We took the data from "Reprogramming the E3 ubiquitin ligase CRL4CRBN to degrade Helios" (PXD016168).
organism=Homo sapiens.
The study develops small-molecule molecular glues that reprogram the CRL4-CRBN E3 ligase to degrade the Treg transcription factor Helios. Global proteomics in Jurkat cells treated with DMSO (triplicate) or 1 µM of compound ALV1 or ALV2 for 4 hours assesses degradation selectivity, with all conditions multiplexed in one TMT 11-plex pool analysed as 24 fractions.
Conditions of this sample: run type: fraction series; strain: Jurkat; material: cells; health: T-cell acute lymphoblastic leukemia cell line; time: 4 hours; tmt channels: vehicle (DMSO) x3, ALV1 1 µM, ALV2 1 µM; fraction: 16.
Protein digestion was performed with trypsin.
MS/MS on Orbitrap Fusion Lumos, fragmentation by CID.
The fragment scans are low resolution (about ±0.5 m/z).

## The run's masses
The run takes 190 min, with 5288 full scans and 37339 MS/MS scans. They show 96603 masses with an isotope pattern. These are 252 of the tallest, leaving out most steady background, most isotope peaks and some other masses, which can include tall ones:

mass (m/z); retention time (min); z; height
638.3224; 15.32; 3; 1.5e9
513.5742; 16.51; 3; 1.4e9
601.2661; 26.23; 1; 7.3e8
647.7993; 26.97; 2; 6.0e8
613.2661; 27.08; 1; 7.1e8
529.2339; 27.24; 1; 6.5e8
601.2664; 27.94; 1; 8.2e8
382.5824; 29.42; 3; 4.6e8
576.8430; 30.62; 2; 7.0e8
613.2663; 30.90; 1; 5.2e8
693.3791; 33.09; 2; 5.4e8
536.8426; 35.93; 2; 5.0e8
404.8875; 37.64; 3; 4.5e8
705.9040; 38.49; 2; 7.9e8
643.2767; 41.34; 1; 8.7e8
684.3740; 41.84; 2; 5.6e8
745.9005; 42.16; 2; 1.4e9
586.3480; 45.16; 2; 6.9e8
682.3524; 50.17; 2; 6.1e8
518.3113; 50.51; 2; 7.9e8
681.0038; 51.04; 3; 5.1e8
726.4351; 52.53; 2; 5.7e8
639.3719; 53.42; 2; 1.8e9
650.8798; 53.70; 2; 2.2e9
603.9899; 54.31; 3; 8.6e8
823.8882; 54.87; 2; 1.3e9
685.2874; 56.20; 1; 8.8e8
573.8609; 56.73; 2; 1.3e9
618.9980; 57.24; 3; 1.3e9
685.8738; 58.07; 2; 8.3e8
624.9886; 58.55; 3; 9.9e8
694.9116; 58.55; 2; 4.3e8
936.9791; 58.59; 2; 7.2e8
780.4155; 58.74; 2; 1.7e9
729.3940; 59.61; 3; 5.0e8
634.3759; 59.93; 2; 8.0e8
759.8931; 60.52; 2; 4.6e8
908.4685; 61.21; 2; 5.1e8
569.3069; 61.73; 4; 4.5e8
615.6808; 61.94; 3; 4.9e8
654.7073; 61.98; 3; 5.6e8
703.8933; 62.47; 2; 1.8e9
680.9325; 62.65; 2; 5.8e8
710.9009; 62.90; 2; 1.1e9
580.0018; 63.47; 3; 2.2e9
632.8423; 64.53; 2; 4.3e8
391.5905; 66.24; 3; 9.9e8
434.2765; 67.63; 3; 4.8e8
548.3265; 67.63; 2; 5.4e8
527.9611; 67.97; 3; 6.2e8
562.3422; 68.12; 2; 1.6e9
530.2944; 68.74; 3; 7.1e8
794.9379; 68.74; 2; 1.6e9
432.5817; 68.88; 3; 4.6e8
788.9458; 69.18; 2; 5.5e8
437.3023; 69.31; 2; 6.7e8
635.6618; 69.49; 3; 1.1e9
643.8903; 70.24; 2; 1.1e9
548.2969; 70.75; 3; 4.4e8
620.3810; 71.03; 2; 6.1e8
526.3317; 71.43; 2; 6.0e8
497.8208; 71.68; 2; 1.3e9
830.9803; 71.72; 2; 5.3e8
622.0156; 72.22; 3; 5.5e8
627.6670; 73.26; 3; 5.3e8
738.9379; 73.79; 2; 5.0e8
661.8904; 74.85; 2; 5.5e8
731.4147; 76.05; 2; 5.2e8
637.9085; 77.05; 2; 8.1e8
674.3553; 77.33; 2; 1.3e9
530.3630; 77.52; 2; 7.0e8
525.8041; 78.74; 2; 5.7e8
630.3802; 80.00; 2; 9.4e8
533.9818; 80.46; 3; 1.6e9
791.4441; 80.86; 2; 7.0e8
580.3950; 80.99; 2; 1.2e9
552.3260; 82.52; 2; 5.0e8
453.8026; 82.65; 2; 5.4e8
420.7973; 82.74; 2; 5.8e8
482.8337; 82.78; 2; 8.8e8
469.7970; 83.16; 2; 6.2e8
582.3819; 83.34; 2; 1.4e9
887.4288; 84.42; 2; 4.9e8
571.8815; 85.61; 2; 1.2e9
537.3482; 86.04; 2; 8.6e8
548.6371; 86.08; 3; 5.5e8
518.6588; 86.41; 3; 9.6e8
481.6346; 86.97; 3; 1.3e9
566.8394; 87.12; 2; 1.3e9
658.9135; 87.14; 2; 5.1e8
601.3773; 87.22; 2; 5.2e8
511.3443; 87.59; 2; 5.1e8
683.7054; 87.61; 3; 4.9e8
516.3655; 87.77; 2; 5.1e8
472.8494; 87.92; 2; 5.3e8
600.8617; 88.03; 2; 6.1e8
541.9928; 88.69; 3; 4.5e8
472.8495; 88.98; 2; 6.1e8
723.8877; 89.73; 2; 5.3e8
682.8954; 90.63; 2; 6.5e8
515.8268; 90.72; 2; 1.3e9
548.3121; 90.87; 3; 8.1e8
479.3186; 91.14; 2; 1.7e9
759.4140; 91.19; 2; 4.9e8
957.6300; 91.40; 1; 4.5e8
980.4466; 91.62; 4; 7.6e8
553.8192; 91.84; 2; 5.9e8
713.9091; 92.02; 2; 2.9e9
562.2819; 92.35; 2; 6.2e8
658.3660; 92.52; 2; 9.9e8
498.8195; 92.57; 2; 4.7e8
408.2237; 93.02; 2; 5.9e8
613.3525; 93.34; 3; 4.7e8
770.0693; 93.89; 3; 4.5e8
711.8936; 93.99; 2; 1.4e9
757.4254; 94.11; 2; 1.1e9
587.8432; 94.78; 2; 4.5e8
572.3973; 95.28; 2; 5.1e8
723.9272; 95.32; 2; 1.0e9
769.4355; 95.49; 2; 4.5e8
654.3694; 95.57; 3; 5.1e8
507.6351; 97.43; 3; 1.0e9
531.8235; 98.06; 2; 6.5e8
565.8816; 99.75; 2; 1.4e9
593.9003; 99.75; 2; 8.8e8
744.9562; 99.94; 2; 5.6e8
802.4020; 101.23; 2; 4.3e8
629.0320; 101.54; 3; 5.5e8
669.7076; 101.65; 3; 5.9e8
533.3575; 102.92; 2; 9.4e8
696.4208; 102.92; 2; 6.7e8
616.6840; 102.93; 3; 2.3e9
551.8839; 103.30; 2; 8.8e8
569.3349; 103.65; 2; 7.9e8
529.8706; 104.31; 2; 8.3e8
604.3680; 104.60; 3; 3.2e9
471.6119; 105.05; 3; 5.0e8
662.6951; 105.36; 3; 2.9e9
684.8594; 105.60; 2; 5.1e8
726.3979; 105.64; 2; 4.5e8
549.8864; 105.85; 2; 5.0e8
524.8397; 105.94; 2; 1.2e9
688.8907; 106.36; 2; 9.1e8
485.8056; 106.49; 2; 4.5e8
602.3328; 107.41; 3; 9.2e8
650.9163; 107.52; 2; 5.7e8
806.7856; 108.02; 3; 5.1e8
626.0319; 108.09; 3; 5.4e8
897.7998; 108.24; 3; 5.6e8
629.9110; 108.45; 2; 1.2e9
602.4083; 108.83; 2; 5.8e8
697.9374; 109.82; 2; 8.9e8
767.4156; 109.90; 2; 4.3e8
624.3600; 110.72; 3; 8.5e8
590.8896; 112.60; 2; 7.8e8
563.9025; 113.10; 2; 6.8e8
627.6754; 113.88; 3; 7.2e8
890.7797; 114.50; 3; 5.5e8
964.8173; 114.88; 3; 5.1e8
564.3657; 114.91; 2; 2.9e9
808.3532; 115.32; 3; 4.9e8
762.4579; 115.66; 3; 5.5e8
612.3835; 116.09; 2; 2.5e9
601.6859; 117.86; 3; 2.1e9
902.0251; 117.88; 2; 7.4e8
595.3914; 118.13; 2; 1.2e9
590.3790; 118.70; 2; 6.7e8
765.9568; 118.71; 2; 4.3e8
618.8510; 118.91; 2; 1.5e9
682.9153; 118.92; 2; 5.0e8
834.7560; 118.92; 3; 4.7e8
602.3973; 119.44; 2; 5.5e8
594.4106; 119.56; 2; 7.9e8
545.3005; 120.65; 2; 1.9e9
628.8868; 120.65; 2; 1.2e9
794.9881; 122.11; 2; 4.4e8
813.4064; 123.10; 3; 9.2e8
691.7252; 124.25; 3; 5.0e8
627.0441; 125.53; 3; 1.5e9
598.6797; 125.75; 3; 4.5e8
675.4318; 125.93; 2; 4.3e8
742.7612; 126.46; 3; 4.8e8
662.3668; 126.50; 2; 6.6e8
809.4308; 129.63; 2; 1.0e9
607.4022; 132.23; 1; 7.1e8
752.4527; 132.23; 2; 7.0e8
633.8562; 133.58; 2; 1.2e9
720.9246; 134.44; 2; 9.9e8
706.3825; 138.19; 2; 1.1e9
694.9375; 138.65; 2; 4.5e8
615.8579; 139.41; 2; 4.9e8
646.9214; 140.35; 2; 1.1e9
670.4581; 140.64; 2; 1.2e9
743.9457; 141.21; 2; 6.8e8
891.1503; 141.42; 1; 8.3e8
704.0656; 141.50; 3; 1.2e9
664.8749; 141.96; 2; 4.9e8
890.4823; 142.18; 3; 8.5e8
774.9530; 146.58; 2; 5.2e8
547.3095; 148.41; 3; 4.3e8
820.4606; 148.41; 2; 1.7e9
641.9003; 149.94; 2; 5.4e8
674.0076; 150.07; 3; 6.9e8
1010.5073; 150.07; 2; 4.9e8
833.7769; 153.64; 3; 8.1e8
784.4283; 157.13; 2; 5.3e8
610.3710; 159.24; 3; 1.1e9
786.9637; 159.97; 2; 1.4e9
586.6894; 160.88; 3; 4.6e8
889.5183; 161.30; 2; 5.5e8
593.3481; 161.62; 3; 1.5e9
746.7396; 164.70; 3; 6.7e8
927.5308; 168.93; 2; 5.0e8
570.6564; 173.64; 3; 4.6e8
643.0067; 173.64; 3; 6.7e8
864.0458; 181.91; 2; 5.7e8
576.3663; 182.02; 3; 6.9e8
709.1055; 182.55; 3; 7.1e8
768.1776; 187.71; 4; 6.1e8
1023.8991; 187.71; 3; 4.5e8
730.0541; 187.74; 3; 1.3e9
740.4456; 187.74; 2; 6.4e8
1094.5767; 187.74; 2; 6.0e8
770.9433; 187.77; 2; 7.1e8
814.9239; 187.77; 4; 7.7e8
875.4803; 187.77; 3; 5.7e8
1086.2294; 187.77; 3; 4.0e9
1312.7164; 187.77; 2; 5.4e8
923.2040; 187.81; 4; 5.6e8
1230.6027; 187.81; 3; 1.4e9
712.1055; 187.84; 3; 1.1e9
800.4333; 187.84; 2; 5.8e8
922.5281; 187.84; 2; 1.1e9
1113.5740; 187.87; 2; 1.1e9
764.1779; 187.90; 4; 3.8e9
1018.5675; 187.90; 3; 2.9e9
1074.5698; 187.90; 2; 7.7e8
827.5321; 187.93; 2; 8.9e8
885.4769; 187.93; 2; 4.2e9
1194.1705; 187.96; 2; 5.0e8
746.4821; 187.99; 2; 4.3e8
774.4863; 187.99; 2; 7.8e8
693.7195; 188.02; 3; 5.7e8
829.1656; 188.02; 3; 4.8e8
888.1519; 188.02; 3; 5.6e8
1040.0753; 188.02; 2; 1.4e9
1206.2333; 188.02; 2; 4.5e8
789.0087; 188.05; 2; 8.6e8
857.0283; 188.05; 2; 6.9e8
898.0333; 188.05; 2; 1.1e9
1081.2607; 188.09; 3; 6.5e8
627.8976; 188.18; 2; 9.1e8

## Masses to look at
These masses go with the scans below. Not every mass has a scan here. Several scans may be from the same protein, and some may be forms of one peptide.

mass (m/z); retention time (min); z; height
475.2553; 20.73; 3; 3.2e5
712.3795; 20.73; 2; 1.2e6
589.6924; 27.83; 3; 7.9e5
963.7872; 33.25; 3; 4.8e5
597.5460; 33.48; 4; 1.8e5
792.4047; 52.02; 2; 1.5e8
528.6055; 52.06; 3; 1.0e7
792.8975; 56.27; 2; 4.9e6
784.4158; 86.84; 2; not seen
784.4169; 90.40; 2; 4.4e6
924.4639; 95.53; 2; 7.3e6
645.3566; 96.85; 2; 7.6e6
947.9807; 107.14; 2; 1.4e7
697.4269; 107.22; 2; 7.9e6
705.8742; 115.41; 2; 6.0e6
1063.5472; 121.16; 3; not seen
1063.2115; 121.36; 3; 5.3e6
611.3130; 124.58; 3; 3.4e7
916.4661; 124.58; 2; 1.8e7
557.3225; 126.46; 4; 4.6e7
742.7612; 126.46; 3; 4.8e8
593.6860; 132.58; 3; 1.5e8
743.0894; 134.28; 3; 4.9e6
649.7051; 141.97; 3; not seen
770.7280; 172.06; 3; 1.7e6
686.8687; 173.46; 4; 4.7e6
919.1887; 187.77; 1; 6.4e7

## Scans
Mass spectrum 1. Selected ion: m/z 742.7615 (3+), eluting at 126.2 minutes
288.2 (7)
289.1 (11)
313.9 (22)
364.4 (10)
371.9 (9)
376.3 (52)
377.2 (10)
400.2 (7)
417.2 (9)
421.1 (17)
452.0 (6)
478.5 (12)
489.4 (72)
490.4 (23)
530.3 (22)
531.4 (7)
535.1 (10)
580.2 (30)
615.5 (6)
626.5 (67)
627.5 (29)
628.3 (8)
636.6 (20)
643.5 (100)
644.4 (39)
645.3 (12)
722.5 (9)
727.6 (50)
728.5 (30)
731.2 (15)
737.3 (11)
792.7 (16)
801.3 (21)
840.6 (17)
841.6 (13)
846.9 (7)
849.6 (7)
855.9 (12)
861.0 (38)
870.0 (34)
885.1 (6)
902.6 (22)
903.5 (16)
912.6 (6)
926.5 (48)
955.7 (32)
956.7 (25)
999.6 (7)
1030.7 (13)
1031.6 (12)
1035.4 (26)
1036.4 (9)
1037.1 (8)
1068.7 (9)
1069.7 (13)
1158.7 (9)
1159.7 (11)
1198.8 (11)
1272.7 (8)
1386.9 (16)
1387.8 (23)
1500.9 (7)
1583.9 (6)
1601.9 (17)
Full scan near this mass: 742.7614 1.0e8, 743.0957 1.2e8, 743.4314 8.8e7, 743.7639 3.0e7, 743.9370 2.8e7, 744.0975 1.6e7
Ions assigned: {"313.9": "y3^2", "364.4": "y4^2", "371.9": "b5^2", "376.3": "y1", "377.2": "y1 isotope", "421.1": "y5^2", "452.0": "b6^2", "478.5": "y6^2", "489.4": "y2", "490.4": "y2 isotope", "530.3": "b3", "531.4": "b3 isotope", "535.1": "y7^2", "580.2": "b8^2", "615.5": "a4", "626.5": "y3", "627.5": "y3 isotope", "636.6": "b9^2", "643.5": "b4", "644.4": "b4 isotope", "727.6": "y4", "728.5": "y4 isotope", "792.7": "y11^2", "801.3": "b12^2", "840.6": "y5", "902.6": "b6", "903.5": "b6 isotope", "926.5": "b14^2", "955.7": "y6", "1030.7": "b7", "1068.7": "y7", "1158.7": "b8", "1386.9": "b10"}
Possible sequences:
1. (+229.16)-TQAIVC(+57.02)QQLDLTHLK(+229.16) (0.99)

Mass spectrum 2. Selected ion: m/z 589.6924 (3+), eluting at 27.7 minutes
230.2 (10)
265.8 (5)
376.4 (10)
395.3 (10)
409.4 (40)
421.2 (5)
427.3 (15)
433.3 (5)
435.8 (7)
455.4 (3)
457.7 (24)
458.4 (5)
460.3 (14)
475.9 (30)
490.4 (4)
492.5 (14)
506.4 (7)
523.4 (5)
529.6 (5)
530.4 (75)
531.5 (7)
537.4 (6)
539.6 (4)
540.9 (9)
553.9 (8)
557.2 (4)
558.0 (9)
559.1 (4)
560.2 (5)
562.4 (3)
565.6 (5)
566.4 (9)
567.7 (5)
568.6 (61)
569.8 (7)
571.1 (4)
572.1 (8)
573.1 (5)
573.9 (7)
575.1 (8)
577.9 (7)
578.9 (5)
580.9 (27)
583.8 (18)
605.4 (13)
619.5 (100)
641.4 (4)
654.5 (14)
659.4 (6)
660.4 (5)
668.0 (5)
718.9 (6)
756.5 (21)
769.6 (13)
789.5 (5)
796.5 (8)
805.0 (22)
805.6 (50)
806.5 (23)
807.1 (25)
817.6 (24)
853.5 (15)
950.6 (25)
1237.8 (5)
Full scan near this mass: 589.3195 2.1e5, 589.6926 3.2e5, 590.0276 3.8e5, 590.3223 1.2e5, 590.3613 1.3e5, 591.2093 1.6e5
Ions assigned: {"265.8": "y3^2", "376.4": "y1", "409.4": "b3^2", "427.3": "y6^2", "433.3": "y2", "457.7": "b4^2", "460.3": "b2", "475.9": "y7^2", "506.4": "b5^2", "530.4": "y3", "531.5": "y3 isotope", "583.8": "p-H2O^3", "619.5": "b7^2", "641.4": "y4-H2O", "654.5": "y8^2", "659.4": "y4", "668.0": "b8^2", "718.9": "y9^2", "756.5": "y5", "789.5": "a3", "817.6": "b3", "853.5": "y6", "950.6": "y7", "1237.8": "b7"}
Possible sequences:
1. (+229.16)-TEK(+229.16)PPPEPGK(+229.16) (0.99)

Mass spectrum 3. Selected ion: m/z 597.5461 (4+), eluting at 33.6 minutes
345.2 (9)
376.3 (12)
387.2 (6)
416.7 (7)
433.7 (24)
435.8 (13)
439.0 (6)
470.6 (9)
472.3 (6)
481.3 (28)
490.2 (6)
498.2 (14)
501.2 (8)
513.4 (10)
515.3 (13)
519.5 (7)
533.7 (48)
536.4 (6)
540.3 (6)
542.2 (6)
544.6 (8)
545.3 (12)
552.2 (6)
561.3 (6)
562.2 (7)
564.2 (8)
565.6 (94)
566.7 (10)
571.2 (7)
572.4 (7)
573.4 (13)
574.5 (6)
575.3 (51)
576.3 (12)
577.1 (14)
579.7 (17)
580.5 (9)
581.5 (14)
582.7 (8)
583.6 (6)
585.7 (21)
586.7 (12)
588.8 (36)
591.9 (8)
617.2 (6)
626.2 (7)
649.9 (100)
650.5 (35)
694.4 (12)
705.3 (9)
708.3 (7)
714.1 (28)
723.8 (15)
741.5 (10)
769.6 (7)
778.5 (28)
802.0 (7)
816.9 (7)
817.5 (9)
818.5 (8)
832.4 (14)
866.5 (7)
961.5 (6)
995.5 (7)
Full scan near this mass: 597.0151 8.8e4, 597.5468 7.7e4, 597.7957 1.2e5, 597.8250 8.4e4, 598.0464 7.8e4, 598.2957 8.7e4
Ions assigned: {"481.3": "y4-NH3 or b6^2", "498.2": "y4", "575.3": "b3", "576.3": "b3 isotope", "649.9": "y12^2", "650.5": "b9^2", "714.1": "y13^2", "778.5": "y14^2", "832.4": "b5", "961.5": "b6"}
Possible sequences:
1. (+229.16)-SEEPC(+57.02)EQPLLVHPSGDHAR (0.90)

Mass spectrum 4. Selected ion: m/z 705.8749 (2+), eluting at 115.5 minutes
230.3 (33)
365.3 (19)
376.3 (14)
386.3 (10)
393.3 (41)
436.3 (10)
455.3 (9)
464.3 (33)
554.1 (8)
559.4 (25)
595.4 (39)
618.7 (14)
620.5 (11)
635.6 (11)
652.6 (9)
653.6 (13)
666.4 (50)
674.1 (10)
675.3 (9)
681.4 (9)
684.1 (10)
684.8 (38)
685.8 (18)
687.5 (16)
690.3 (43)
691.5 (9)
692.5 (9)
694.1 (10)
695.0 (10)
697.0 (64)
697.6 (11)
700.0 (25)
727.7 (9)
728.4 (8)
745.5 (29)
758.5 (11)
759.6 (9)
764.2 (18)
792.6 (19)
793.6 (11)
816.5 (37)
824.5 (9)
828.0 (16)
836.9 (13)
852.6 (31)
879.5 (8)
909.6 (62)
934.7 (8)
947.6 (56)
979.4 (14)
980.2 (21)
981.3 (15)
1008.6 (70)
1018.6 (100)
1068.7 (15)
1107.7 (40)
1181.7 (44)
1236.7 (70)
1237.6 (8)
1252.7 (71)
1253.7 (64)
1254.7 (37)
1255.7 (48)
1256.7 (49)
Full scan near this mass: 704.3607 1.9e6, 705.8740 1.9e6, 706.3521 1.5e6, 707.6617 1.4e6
Ions assigned: {"365.3": "a1", "386.3": "y3-NH3", "393.3": "b1", "436.3": "a2", "464.3": "b2", "559.4": "y5", "595.4": "b3", "666.4": "b4", "697.0": "p-H2O^2", "745.5": "y6", "816.5": "y7", "824.5": "a5", "852.6": "b5", "909.6": "b6", "947.6": "y8", "1008.6": "b7", "1018.6": "y9", "1107.7": "b8", "1236.7": "b9", "1237.6": "b9 isotope"}
Possible sequences:
1. (+229.16)-YAMAWGVVER (0.99)

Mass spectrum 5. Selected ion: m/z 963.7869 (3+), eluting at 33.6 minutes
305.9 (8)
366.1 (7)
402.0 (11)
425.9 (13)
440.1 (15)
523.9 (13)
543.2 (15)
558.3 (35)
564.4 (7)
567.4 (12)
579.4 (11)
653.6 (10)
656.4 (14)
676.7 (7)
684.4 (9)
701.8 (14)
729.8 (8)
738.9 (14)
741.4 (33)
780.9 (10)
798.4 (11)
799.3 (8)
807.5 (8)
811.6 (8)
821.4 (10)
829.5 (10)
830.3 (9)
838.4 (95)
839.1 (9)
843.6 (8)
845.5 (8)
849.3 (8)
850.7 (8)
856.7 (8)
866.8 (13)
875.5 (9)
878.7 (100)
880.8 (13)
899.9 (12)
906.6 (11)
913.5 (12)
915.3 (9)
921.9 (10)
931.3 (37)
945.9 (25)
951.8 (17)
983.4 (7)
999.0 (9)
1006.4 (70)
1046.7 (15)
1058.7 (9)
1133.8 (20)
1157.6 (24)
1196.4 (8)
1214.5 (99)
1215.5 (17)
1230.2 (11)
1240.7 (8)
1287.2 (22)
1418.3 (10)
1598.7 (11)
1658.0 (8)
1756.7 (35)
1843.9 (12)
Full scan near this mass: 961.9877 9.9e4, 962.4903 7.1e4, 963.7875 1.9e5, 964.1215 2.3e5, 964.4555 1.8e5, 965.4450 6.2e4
Ions assigned: {"440.1": "b8^2", "523.9": "b10^2", "567.4": "b11^2", "579.4": "y11^2", "684.4": "b6", "729.8": "y14^2", "741.4": "b7", "780.9": "b16^2", "821.4": "y17-H2O^2", "829.5": "b17-H2O^2", "838.4": "b17^2", "850.7": "a8", "866.8": "b18^2", "878.7": "b8 or y18^2", "906.6": "y8 or b19-H2O^2", "913.5": "y19-H2O^2", "983.4": "b21-H2O^2", "1006.4": "y21^2", "1046.7": "b10", "1133.8": "b11", "1157.6": "y11", "1196.4": "y12-H2O", "1214.5": "y12", "1215.5": "y12 isotope", "1287.2": "b26^2", "1658.0": "b17-H2O", "1756.7": "y18", "1843.9": "y19"}
Possible sequences:
1. (+229.16)-AAAAGLGHPASPGGSEDGPPGSEEEDAAR (0.90)

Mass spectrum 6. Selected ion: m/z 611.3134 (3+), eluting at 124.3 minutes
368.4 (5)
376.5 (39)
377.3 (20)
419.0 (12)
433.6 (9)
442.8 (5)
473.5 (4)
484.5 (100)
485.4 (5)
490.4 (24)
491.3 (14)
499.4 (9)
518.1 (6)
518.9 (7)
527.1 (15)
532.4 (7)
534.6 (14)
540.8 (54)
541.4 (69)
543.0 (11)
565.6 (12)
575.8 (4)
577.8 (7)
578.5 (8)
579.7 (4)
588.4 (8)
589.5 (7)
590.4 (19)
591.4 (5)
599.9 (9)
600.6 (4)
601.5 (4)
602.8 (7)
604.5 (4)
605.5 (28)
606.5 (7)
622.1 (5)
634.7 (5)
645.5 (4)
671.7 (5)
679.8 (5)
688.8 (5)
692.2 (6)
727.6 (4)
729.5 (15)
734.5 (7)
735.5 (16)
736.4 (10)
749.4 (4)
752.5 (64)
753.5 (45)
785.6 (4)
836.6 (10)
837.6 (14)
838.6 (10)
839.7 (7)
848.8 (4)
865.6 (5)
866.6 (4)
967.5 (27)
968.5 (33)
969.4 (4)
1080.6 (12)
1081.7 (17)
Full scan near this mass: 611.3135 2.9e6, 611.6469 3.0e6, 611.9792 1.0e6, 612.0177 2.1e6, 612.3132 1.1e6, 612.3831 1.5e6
Ions assigned: {"376.5": "y1", "419.0": "b5^2", "433.6": "y5^2", "484.5": "b6^2", "490.4": "y2", "540.8": "b7^2", "588.4": "y3-NH3", "734.5": "y4-H2O", "735.5": "y4-NH3", "752.5": "y4", "836.6": "b5", "865.6": "y5", "967.5": "b6", "1080.6": "b7"}
Possible sequences:
1. (+229.16)-FQC(+57.02)GNMIFDNK(+229.16) (0.99)

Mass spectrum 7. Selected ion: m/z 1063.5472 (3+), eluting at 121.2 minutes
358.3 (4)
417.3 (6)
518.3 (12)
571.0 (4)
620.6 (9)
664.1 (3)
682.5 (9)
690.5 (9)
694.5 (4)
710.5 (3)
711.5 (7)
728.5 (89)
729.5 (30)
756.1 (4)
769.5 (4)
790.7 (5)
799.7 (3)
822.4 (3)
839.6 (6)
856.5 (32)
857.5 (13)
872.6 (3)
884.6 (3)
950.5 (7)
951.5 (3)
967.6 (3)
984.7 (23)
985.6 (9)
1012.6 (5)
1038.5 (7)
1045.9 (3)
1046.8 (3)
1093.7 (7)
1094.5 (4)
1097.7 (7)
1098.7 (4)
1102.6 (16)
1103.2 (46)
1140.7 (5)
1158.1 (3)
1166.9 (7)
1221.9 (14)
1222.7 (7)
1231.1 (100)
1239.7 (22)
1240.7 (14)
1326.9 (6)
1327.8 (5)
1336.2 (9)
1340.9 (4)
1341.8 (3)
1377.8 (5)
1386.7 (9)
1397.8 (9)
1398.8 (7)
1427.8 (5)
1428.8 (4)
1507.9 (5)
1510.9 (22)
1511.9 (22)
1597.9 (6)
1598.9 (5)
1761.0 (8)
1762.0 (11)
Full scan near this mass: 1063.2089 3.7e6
Ions assigned: {"358.3": "b1", "417.3": "y3", "518.3": "y4", "620.6": "b9^2", "682.5": "b4", "710.5": "y6-H2O", "711.5": "y6-NH3", "728.5": "y6", "729.5": "y6 isotope", "769.5": "b5", "799.7": "b13^2", "856.5": "y7", "857.5": "y7 isotope", "884.6": "b6", "967.6": "y8-NH3", "984.7": "y8", "985.6": "y8 isotope", "1012.6": "b7", "1093.7": "b18-H2O^2", "1097.7": "y9", "1098.7": "y9 isotope", "1102.6": "b18^2", "1140.7": "b8", "1166.9": "b19^2", "1221.9": "b20-H2O^2", "1231.1": "b20^2", "1239.7": "b9", "1240.7": "b9 isotope", "1336.2": "b22^2", "1340.9": "y11", "1341.8": "y11 isotope", "1386.7": "b23^2", "1397.8": "b11", "1398.8": "b11 isotope", "1427.8": "y12", "1428.8": "y12 isotope", "1510.9": "b12", "1511.9": "b12 isotope", "1597.9": "b13", "1598.9": "b13 isotope", "1761.0": "b14"}
Possible sequences:
1. (+229.16)-QPNISDQQVSALSYSDQIQQPLTNQR as its M+1 isotope (0.85)
2. (+229.16)-QPNISDQQVSALSYSDQIQQ(+0.98)PLTNQR (0.05)

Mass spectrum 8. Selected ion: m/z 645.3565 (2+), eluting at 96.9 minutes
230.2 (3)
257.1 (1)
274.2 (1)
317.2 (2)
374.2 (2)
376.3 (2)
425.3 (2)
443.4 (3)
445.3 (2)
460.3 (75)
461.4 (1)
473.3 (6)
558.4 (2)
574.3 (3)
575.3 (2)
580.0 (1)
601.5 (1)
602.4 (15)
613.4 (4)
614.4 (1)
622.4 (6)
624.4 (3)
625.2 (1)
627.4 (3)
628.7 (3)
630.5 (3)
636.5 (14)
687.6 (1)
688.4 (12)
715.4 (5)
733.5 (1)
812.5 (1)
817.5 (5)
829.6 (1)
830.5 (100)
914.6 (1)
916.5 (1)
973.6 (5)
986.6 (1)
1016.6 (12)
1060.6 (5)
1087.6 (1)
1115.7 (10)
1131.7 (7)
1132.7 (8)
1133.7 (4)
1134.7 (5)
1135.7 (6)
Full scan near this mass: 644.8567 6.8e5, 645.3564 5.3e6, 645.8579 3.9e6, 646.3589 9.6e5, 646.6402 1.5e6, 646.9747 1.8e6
Ions assigned: {"274.2": "y2", "443.4": "y3-NH3", "460.3": "y3", "461.4": "y3 isotope", "473.3": "b3", "574.3": "a4", "602.4": "b4", "636.5": "p-H2O^2", "688.4": "y5", "715.4": "b5", "812.5": "b6-H2O", "817.5": "y6", "830.5": "b6", "973.6": "y8", "1016.6": "b7", "1115.7": "b8"}
Possible sequences:
1. (+229.16)-SGVELDWVR (0.99)

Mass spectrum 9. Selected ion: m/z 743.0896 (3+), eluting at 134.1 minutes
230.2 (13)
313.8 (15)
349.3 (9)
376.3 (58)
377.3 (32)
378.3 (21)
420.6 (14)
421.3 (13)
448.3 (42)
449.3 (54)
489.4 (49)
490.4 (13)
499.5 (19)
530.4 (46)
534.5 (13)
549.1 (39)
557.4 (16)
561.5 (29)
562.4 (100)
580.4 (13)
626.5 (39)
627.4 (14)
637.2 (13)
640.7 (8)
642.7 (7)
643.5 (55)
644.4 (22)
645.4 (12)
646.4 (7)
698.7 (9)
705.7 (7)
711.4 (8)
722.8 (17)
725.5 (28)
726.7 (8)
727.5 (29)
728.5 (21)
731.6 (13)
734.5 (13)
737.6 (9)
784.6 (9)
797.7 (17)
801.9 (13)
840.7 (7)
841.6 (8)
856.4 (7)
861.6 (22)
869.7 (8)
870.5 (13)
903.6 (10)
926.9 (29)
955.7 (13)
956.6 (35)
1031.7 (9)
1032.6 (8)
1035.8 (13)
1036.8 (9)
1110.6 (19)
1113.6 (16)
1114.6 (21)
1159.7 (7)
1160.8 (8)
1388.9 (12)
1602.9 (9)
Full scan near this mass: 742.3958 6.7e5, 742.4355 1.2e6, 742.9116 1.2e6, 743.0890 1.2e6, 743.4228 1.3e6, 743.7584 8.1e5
Compared with scan 1, the neutral mass is about 0.98 Da heavier. Recurring here: scan 1's b14^2, y1, y2, y3, y3^2, y4, y5 and y6.
Ions assigned: {"230.2": "b2^2", "313.8": "y3^2", "376.3": "y1", "489.4": "y2", "490.4": "y2 isotope", "530.4": "b3", "580.4": "b8^2", "626.5": "y3", "627.4": "y3 isotope", "637.2": "b9^2", "643.5": "b4", "644.4": "b4 isotope", "725.5": "b5-NH3", "726.7": "b5-NH3 isotope", "727.5": "y4", "734.5": "y10-H2O^2", "801.9": "b12^2", "840.7": "y5", "926.9": "b14^2", "955.7": "y6", "1031.7": "b7", "1159.7": "b8"}
Possible sequences:
1. (+229.16)-TQAIVC(+57.02)Q(+0.98)QLDLTHLK(+229.16) (0.65)
2. (+229.16)-TQAIVC(+57.02)QQ(+0.98)LDLTHLK(+229.16) (0.10)
3. (+229.16)-TQ(+0.98)AIVC(+57.02)QQLDLTHLK(+229.16) (0.10)

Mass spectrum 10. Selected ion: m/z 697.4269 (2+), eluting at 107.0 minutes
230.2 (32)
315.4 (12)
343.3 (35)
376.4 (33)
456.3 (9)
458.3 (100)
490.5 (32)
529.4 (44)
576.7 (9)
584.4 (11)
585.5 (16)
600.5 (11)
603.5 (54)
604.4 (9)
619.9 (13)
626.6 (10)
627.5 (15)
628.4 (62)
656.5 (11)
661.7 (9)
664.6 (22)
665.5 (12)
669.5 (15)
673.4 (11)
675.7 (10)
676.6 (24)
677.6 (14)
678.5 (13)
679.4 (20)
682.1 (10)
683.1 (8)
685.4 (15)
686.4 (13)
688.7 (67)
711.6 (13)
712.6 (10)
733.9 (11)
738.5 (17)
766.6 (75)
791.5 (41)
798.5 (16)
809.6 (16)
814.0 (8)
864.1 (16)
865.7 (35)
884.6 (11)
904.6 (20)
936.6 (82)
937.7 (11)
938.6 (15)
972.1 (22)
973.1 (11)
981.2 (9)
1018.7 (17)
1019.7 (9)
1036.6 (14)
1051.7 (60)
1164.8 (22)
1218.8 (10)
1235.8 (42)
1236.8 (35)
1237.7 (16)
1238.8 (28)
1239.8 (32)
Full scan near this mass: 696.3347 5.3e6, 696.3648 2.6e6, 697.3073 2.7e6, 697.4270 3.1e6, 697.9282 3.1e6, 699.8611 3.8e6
Ions assigned: {"315.4": "a1", "343.3": "b1", "376.4": "y1", "458.3": "b2", "490.5": "y2", "529.4": "b3", "585.5": "y3-H2O", "600.5": "a4", "603.5": "y3", "604.4": "y3 isotope", "628.4": "b4", "688.7": "p-H2O^2", "766.6": "y4", "791.5": "b5", "865.7": "y5", "904.6": "b6", "936.6": "y6", "937.7": "y6 isotope", "1018.7": "b7", "1019.7": "b7 isotope", "1051.7": "y7"}
Possible sequences:
1. (+229.16)-LDAVYLNK(+229.16) (0.99)

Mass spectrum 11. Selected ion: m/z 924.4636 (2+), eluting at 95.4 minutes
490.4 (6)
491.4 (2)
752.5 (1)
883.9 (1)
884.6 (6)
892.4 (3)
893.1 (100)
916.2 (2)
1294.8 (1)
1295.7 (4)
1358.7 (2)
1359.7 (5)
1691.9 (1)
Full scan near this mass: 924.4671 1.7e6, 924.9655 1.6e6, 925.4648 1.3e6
Ions assigned: {"490.4": "y2", "491.4": "y2 isotope", "752.5": "y4", "1358.7": "b9"}
Possible sequences:
1. (+229.16)-FQC(+57.02)GNM(+15.99)IFDNK(+229.16) (0.60)

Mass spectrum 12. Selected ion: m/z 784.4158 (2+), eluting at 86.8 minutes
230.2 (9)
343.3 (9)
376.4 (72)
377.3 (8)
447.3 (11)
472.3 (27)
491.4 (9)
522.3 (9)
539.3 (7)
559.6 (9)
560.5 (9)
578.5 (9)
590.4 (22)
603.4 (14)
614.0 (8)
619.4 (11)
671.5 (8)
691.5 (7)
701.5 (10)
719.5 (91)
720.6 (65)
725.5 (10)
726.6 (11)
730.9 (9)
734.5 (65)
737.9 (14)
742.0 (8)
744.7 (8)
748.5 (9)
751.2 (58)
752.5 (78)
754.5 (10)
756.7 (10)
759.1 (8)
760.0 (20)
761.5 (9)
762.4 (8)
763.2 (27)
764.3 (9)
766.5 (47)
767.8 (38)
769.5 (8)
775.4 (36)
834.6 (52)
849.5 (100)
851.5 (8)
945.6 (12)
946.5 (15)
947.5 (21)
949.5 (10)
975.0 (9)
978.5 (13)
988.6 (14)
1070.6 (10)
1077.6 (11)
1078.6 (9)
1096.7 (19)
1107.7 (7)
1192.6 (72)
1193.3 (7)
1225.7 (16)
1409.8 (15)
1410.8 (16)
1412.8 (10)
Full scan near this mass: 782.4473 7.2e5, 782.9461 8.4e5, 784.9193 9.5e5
Ions assigned: {"343.3": "b1", "376.4": "y1", "377.3": "y1 isotope", "472.3": "b2", "491.4": "y2", "590.4": "y3", "619.4": "b3", "701.5": "y4-H2O", "719.5": "y4", "734.5": "b4", "775.4": "p-H2O^2", "834.6": "y5", "849.5": "b5", "949.5": "y6", "978.5": "b6", "1077.6": "b7", "1096.7": "y7", "1192.6": "b8", "1225.7": "y8"}
Possible sequences:
1. (+229.16)-IEFDN(+0.98)EVDK(+229.16) (0.99)

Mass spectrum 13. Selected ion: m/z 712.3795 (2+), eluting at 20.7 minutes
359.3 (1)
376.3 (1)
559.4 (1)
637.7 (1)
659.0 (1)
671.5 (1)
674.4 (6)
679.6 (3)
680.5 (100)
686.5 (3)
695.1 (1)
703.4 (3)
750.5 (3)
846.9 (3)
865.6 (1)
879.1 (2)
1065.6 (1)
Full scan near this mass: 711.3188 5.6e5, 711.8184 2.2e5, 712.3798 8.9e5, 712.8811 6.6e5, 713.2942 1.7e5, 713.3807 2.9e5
Ions assigned: {"376.3": "y1", "559.4": "b3", "674.4": "b4", "703.4": "p-H2O^2", "750.5": "y4"}
Possible sequences:
1. (+229.16)-EAEDM(+15.99)VQK(+229.16) (0.90)

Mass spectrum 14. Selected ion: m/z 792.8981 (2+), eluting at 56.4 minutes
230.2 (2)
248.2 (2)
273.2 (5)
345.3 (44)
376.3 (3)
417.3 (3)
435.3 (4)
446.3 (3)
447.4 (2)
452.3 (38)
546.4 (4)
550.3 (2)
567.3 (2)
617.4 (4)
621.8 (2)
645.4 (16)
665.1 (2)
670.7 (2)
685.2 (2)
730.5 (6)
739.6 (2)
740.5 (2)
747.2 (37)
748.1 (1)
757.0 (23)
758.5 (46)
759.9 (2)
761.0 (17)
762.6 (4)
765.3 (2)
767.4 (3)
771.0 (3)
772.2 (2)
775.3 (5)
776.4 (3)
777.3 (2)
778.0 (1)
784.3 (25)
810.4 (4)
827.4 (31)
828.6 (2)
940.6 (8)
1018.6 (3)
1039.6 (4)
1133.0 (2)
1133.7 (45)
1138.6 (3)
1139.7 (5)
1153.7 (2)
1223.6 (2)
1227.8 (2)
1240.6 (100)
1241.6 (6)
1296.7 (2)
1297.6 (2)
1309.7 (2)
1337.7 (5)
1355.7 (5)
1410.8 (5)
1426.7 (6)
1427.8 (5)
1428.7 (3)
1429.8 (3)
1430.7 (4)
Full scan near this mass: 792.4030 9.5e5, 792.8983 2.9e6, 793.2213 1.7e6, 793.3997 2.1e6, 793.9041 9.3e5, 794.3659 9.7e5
Ions assigned: {"345.3": "b1", "435.3": "y3-NH3", "452.3": "y3", "546.4": "b3", "550.3": "y4-NH3", "567.3": "y4", "617.4": "a4", "645.4": "b4", "740.5": "b5-H2O", "758.5": "b5", "784.3": "p-H2O^2", "810.4": "y6-NH3", "827.4": "y6", "828.6": "y6 isotope", "940.6": "y7", "1018.6": "b7", "1039.6": "y8", "1133.7": "b8", "1153.7": "y9", "1223.6": "y10-NH3", "1240.6": "y10", "1241.6": "y10 isotope", "1296.7": "b9", "1297.6": "b9 isotope", "1410.8": "b10"}
Possible sequences:
1. (+229.16)-N(+0.98)SNVIPYDYNR (0.99)

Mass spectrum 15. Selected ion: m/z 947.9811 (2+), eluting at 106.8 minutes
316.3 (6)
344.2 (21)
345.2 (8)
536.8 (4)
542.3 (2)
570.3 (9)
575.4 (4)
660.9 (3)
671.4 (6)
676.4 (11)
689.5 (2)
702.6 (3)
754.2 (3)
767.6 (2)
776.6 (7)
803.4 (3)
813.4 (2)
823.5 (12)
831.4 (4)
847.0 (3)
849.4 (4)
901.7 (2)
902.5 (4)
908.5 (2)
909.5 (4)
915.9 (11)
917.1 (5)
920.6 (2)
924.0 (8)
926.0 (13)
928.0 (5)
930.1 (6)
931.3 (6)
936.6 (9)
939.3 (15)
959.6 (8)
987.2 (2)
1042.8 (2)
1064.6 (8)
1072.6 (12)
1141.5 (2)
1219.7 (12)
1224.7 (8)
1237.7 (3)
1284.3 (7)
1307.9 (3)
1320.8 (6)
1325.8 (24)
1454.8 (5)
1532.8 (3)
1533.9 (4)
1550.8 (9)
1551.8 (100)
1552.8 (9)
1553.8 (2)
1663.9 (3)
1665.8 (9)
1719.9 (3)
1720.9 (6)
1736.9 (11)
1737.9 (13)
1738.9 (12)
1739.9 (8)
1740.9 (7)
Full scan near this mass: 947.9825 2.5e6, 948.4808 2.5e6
Ions assigned: {"316.3": "a1", "344.2": "b1", "542.3": "a3", "570.3": "b3", "575.4": "y5", "671.4": "b4", "676.4": "y6", "776.6": "y13^2", "803.4": "a5", "813.4": "b5-H2O", "823.5": "y7", "831.4": "b5", "936.6": "y8", "939.3": "p-H2O^2", "959.6": "b6", "1064.6": "y9", "1072.6": "b7", "1219.7": "b8", "1224.7": "y10", "1320.8": "b9", "1325.8": "y11", "1454.8": "y12", "1532.8": "b11-H2O", "1550.8": "b11", "1551.8": "y13", "1552.8": "y13 isotope", "1663.9": "b12", "1720.9": "b13"}
Possible sequences:
1. (+229.16)-NPETC(+57.02)QLFTTELGR (0.99)

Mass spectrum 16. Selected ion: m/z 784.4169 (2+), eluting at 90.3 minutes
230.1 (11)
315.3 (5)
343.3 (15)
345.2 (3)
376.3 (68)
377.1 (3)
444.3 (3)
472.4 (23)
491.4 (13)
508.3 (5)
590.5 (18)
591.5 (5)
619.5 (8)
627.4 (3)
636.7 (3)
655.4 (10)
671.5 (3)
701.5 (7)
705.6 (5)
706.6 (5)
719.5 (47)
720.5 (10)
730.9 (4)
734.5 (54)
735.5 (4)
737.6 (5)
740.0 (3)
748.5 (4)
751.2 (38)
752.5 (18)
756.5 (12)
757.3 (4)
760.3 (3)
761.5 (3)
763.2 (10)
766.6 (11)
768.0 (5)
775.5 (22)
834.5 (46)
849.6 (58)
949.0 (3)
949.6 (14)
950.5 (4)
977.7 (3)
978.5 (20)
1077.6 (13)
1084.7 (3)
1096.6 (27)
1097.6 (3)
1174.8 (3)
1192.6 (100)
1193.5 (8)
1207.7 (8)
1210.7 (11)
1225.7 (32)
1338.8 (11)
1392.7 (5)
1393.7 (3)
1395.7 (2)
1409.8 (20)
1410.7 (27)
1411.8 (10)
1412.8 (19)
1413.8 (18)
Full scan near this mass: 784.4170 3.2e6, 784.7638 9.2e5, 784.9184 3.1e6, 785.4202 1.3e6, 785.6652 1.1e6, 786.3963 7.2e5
Same precursor as scan 12, but 3 min later. Shared peaks include that scan's y1, y2, y3, y4, y5, y6, y7 and y8.
Ions assigned: {"315.3": "a1", "343.3": "b1", "376.3": "y1", "377.1": "y1 isotope", "444.3": "a2", "472.4": "b2", "491.4": "y2", "590.5": "y3", "619.5": "b3", "701.5": "y4-H2O", "719.5": "y4", "720.5": "y4 isotope", "734.5": "b4", "735.5": "b4 isotope", "775.5": "p-H2O^2", "834.5": "y5", "849.6": "b5", "949.6": "y6", "978.5": "b6", "1077.6": "b7", "1096.6": "y7", "1097.6": "y7 isotope", "1192.6": "b8", "1193.5": "b8 isotope", "1207.7": "y8-H2O", "1225.7": "y8"}
Possible sequences:
1. (+229.16)-IEFDN(+0.98)EVDK(+229.16) (0.99)

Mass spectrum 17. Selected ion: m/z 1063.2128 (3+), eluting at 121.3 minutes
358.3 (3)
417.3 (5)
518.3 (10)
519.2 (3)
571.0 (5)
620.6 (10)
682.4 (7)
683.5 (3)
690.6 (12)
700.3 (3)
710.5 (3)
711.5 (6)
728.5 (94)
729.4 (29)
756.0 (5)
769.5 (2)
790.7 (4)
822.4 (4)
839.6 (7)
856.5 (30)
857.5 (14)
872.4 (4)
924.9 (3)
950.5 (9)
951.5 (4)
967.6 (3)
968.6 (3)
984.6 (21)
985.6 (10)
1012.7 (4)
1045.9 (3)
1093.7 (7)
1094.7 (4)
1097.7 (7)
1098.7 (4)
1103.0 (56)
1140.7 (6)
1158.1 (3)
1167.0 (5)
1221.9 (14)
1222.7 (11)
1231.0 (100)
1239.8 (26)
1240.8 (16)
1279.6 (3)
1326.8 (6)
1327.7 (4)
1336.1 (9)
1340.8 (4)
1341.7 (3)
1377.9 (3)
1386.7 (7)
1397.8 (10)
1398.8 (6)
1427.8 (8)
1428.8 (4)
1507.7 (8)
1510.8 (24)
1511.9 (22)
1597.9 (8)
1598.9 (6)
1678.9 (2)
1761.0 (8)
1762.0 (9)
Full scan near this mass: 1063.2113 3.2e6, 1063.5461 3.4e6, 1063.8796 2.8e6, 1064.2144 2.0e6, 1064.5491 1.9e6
Ions assigned: {"358.3": "b1", "417.3": "y3", "518.3": "y4", "519.2": "y4 isotope", "620.6": "b9^2", "682.4": "b4", "683.5": "b4 isotope", "710.5": "y6-H2O", "711.5": "y6-NH3", "728.5": "y6", "729.4": "y6 isotope", "769.5": "b5", "856.5": "y7", "857.5": "y7 isotope", "967.6": "y8-NH3", "984.6": "y8", "985.6": "y8 isotope", "1012.7": "b7", "1093.7": "b18-H2O^2", "1097.7": "y9", "1098.7": "y9 isotope", "1103.0": "b18^2", "1140.7": "b8", "1221.9": "b20-H2O^2", "1231.0": "b20^2", "1239.8": "b9", "1240.8": "b9 isotope", "1336.1": "b22^2", "1340.8": "y11", "1341.7": "y11 isotope", "1397.8": "b11", "1398.8": "b11 isotope", "1427.8": "y12", "1428.8": "y12 isotope", "1510.8": "b12", "1511.9": "b12 isotope", "1597.9": "b13", "1598.9": "b13 isotope", "1761.0": "b14", "1762.0": "b14 isotope"}
Possible sequences:
1. (+229.16)-QPNISDQQVSALSYSDQIQQPLTNQR (0.99)

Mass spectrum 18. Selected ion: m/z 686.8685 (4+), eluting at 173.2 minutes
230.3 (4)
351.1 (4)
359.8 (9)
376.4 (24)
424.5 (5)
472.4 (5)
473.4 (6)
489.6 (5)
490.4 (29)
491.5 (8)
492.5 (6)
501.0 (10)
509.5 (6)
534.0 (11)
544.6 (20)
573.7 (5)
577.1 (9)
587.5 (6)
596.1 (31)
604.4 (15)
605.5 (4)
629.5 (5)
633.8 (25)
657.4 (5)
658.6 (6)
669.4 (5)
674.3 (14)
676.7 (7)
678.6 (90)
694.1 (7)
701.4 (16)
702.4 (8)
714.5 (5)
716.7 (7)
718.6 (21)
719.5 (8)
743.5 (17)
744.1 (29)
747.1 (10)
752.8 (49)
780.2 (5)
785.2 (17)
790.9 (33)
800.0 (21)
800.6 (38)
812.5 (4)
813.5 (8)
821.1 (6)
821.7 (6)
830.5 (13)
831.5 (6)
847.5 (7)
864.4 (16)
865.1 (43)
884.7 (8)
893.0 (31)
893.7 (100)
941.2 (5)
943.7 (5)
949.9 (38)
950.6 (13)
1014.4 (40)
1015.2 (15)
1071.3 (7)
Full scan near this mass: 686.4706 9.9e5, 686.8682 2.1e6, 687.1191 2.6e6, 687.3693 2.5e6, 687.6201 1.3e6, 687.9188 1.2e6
Ions assigned: none
Possible sequences: no reliable match

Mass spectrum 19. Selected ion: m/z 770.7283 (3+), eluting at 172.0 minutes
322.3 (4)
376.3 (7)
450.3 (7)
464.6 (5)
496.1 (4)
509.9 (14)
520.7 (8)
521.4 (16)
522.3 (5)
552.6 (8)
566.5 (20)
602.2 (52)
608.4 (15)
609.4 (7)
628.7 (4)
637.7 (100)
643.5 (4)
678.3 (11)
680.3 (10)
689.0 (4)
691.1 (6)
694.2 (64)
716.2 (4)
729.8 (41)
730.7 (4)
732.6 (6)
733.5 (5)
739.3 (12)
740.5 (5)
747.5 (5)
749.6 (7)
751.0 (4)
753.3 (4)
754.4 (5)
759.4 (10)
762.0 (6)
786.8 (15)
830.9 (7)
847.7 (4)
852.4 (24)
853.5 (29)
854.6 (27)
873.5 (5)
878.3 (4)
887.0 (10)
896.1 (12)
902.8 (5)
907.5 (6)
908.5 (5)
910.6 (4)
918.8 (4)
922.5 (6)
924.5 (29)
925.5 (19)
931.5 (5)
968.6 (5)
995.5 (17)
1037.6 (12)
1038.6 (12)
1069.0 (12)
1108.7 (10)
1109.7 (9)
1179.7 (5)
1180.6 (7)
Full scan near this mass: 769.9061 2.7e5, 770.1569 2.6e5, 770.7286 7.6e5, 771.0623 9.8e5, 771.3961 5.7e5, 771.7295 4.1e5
Ions assigned: {"322.3": "y2", "450.3": "y3", "509.9": "b6^2", "521.4": "y4", "522.3": "y4 isotope", "566.5": "b7^2", "602.2": "b8^2", "608.4": "y5", "609.4": "y5 isotope", "637.7": "b9^2", "643.5": "b3", "694.2": "b10^2", "729.8": "b11^2", "786.8": "b12^2", "852.4": "b13^2", "853.5": "y7", "907.5": "y8-NH3", "924.5": "y8", "925.5": "y8 isotope", "1037.6": "y9", "1069.0": "b17^2", "1108.7": "y10", "1179.7": "y11"}
Possible sequences:
1. (+229.16)-YLHTNC(+57.02)LAALANMSAQFR (0.99)

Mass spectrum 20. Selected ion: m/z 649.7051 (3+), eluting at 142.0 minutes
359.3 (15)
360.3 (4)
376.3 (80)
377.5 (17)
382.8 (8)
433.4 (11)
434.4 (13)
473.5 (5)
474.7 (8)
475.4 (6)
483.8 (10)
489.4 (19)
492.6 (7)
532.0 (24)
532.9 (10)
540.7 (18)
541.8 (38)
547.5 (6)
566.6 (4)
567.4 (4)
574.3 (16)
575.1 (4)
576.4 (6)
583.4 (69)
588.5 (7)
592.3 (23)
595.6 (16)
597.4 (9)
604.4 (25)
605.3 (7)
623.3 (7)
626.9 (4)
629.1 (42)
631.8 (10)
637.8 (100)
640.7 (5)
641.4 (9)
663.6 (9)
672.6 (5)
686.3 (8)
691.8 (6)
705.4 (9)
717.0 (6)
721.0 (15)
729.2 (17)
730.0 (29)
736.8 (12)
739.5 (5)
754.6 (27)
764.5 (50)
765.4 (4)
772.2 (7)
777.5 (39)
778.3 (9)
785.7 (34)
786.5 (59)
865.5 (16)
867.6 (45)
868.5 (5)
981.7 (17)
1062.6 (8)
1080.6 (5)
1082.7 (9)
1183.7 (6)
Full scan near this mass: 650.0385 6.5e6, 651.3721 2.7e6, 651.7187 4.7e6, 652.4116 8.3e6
Ions assigned: {"359.3": "b1", "360.3": "b1 isotope", "376.3": "y1", "377.5": "y1 isotope", "382.8": "y4^2", "433.4": "y5^2", "483.8": "y6^2", "489.4": "y2", "541.8": "b7^2", "583.4": "b8-H2O^2", "592.3": "b8^2", "721.0": "b10-H2O^2", "730.0": "b10^2", "764.5": "y4", "765.4": "y4 isotope", "777.5": "b11-H2O^2", "786.5": "b11^2", "865.5": "y5", "1082.7": "b7", "1183.7": "b8"}
Possible sequences:
1. (+229.16)-EFVTQFTTQFLK(+229.16) (0.98)

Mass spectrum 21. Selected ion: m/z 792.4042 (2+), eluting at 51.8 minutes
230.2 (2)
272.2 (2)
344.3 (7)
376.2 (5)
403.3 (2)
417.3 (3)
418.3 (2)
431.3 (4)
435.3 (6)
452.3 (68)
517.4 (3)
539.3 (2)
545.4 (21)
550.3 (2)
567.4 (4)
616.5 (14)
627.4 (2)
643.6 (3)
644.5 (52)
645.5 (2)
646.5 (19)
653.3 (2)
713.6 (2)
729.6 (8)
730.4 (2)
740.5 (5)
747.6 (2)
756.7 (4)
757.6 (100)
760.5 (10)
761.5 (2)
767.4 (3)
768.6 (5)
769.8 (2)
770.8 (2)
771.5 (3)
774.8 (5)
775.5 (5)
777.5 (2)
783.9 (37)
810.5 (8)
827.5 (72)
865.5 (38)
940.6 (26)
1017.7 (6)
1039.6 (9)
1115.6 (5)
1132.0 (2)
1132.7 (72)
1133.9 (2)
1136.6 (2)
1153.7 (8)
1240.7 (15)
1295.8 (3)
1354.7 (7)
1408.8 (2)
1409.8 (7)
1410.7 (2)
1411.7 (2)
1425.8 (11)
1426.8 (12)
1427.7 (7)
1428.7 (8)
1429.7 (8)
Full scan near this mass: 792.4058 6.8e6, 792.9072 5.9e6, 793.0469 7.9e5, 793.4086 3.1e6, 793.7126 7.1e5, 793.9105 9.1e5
Relative to scan 14, this peptide measures about 0.99 Da lighter. Shared peaks include scan 14's y3, y4, y6, y7, y8, y9 and y10.
Ions assigned: {"272.2": "y2-NH3", "344.3": "b1", "403.3": "a2", "431.3": "b2", "435.3": "y3-NH3", "452.3": "y3", "517.4": "a3", "545.4": "b3", "550.3": "y4-NH3", "567.4": "y4", "616.5": "a4", "627.4": "b4-NH3", "644.5": "b4", "645.5": "b4 isotope", "729.6": "a5", "740.5": "b5-NH3", "757.6": "b5", "783.9": "p-H2O^2", "810.5": "y6-NH3", "827.5": "y6", "940.6": "y7", "1017.7": "b7", "1039.6": "y8", "1115.6": "b8-NH3", "1132.7": "b8", "1133.9": "b8 isotope", "1136.6": "y9-NH3", "1153.7": "y9", "1240.7": "y10", "1295.8": "b9", "1409.8": "b10", "1410.7": "b10 isotope"}
Possible sequences:
1. (+229.16)-NSNVIPYDYNR (0.99)

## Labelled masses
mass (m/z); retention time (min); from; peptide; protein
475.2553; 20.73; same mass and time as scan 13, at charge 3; (+229.16)-EAEDM(+15.99)VQK(+229.16); MAD1L1
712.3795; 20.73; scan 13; (+229.16)-EAEDM(+15.99)VQK(+229.16); MAD1L1
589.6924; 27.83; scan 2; (+229.16)-TEK(+229.16)PPPEPGK(+229.16); NSD2
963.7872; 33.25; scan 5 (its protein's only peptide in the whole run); (+229.16)-AAAAGLGHPASPGGSEDGPPGSEEEDAAR; ARID3A (rests on one peptide)
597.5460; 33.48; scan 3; (+229.16)-SEEPC(+57.02)EQPLLVHPSGDHAR; USP42
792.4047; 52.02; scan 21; (+229.16)-NSNVIPYDYNR; PTPRC
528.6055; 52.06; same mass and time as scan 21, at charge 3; (+229.16)-NSNVIPYDYNR; PTPRC
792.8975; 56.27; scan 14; (+229.16)-N(+0.98)SNVIPYDYNR; PTPRC
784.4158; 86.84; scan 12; (+229.16)-IEFDN(+0.98)EVDK(+229.16); PTPRC
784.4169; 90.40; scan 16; (+229.16)-IEFDN(+0.98)EVDK(+229.16); PTPRC
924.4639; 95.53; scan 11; (+229.16)-FQC(+57.02)GNM(+15.99)IFDNK(+229.16) (uncertain); PTPRC, if the peptide is right
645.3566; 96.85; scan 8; (+229.16)-SGVELDWVR; USP42
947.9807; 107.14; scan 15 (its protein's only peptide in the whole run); (+229.16)-NPETC(+57.02)QLFTTELGR; FAM86B1 (or a close relative) (rests on one peptide)
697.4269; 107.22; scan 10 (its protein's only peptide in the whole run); (+229.16)-LDAVYLNK(+229.16); TSHR (rests on one peptide)
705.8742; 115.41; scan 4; (+229.16)-YAMAWGVVER; LACTB
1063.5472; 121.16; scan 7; (+229.16)-QPNISDQQVSALSYSDQIQQPLTNQR as its M+1 isotope; DYRK1A
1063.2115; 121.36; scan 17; (+229.16)-QPNISDQQVSALSYSDQIQQPLTNQR; DYRK1A
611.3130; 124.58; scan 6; (+229.16)-FQC(+57.02)GNMIFDNK(+229.16); PTPRC
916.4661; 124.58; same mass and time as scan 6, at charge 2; (+229.16)-FQC(+57.02)GNMIFDNK(+229.16); PTPRC
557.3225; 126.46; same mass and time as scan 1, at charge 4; (+229.16)-TQAIVC(+57.02)QQLDLTHLK(+229.16); ABCE1
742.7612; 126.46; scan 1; (+229.16)-TQAIVC(+57.02)QQLDLTHLK(+229.16); ABCE1
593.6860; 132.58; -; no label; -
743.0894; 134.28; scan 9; (+229.16)-TQAIVC(+57.02)Q(+0.98)QLDLTHLK(+229.16) (site uncertain); ABCE1
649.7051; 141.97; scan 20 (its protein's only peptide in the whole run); (+229.16)-EFVTQFTTQFLK(+229.16); PRAMEF20 (rests on one peptide)
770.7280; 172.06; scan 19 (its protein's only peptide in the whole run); (+229.16)-YLHTNC(+57.02)LAALANMSAQFR; DYM (rests on one peptide)
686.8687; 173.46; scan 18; no label; -
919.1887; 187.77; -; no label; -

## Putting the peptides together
- Scans 3 and 8: 2 peptides of Ubiquitin carboxyl-terminal hydrolase 42 (USP42, Q9H9J4). These scans cover residues 863-881 and 1026-1034 of its 1324 residues.
- Scans 6, 12, 14, 16 and 21: 3 peptides of Receptor-type tyrosine-protein phosphatase C (PTPRC, P08575). These scans cover residues 342-352, 974-984 and 1246-1254 of its 1306 residues. Scan 11 may belong here too.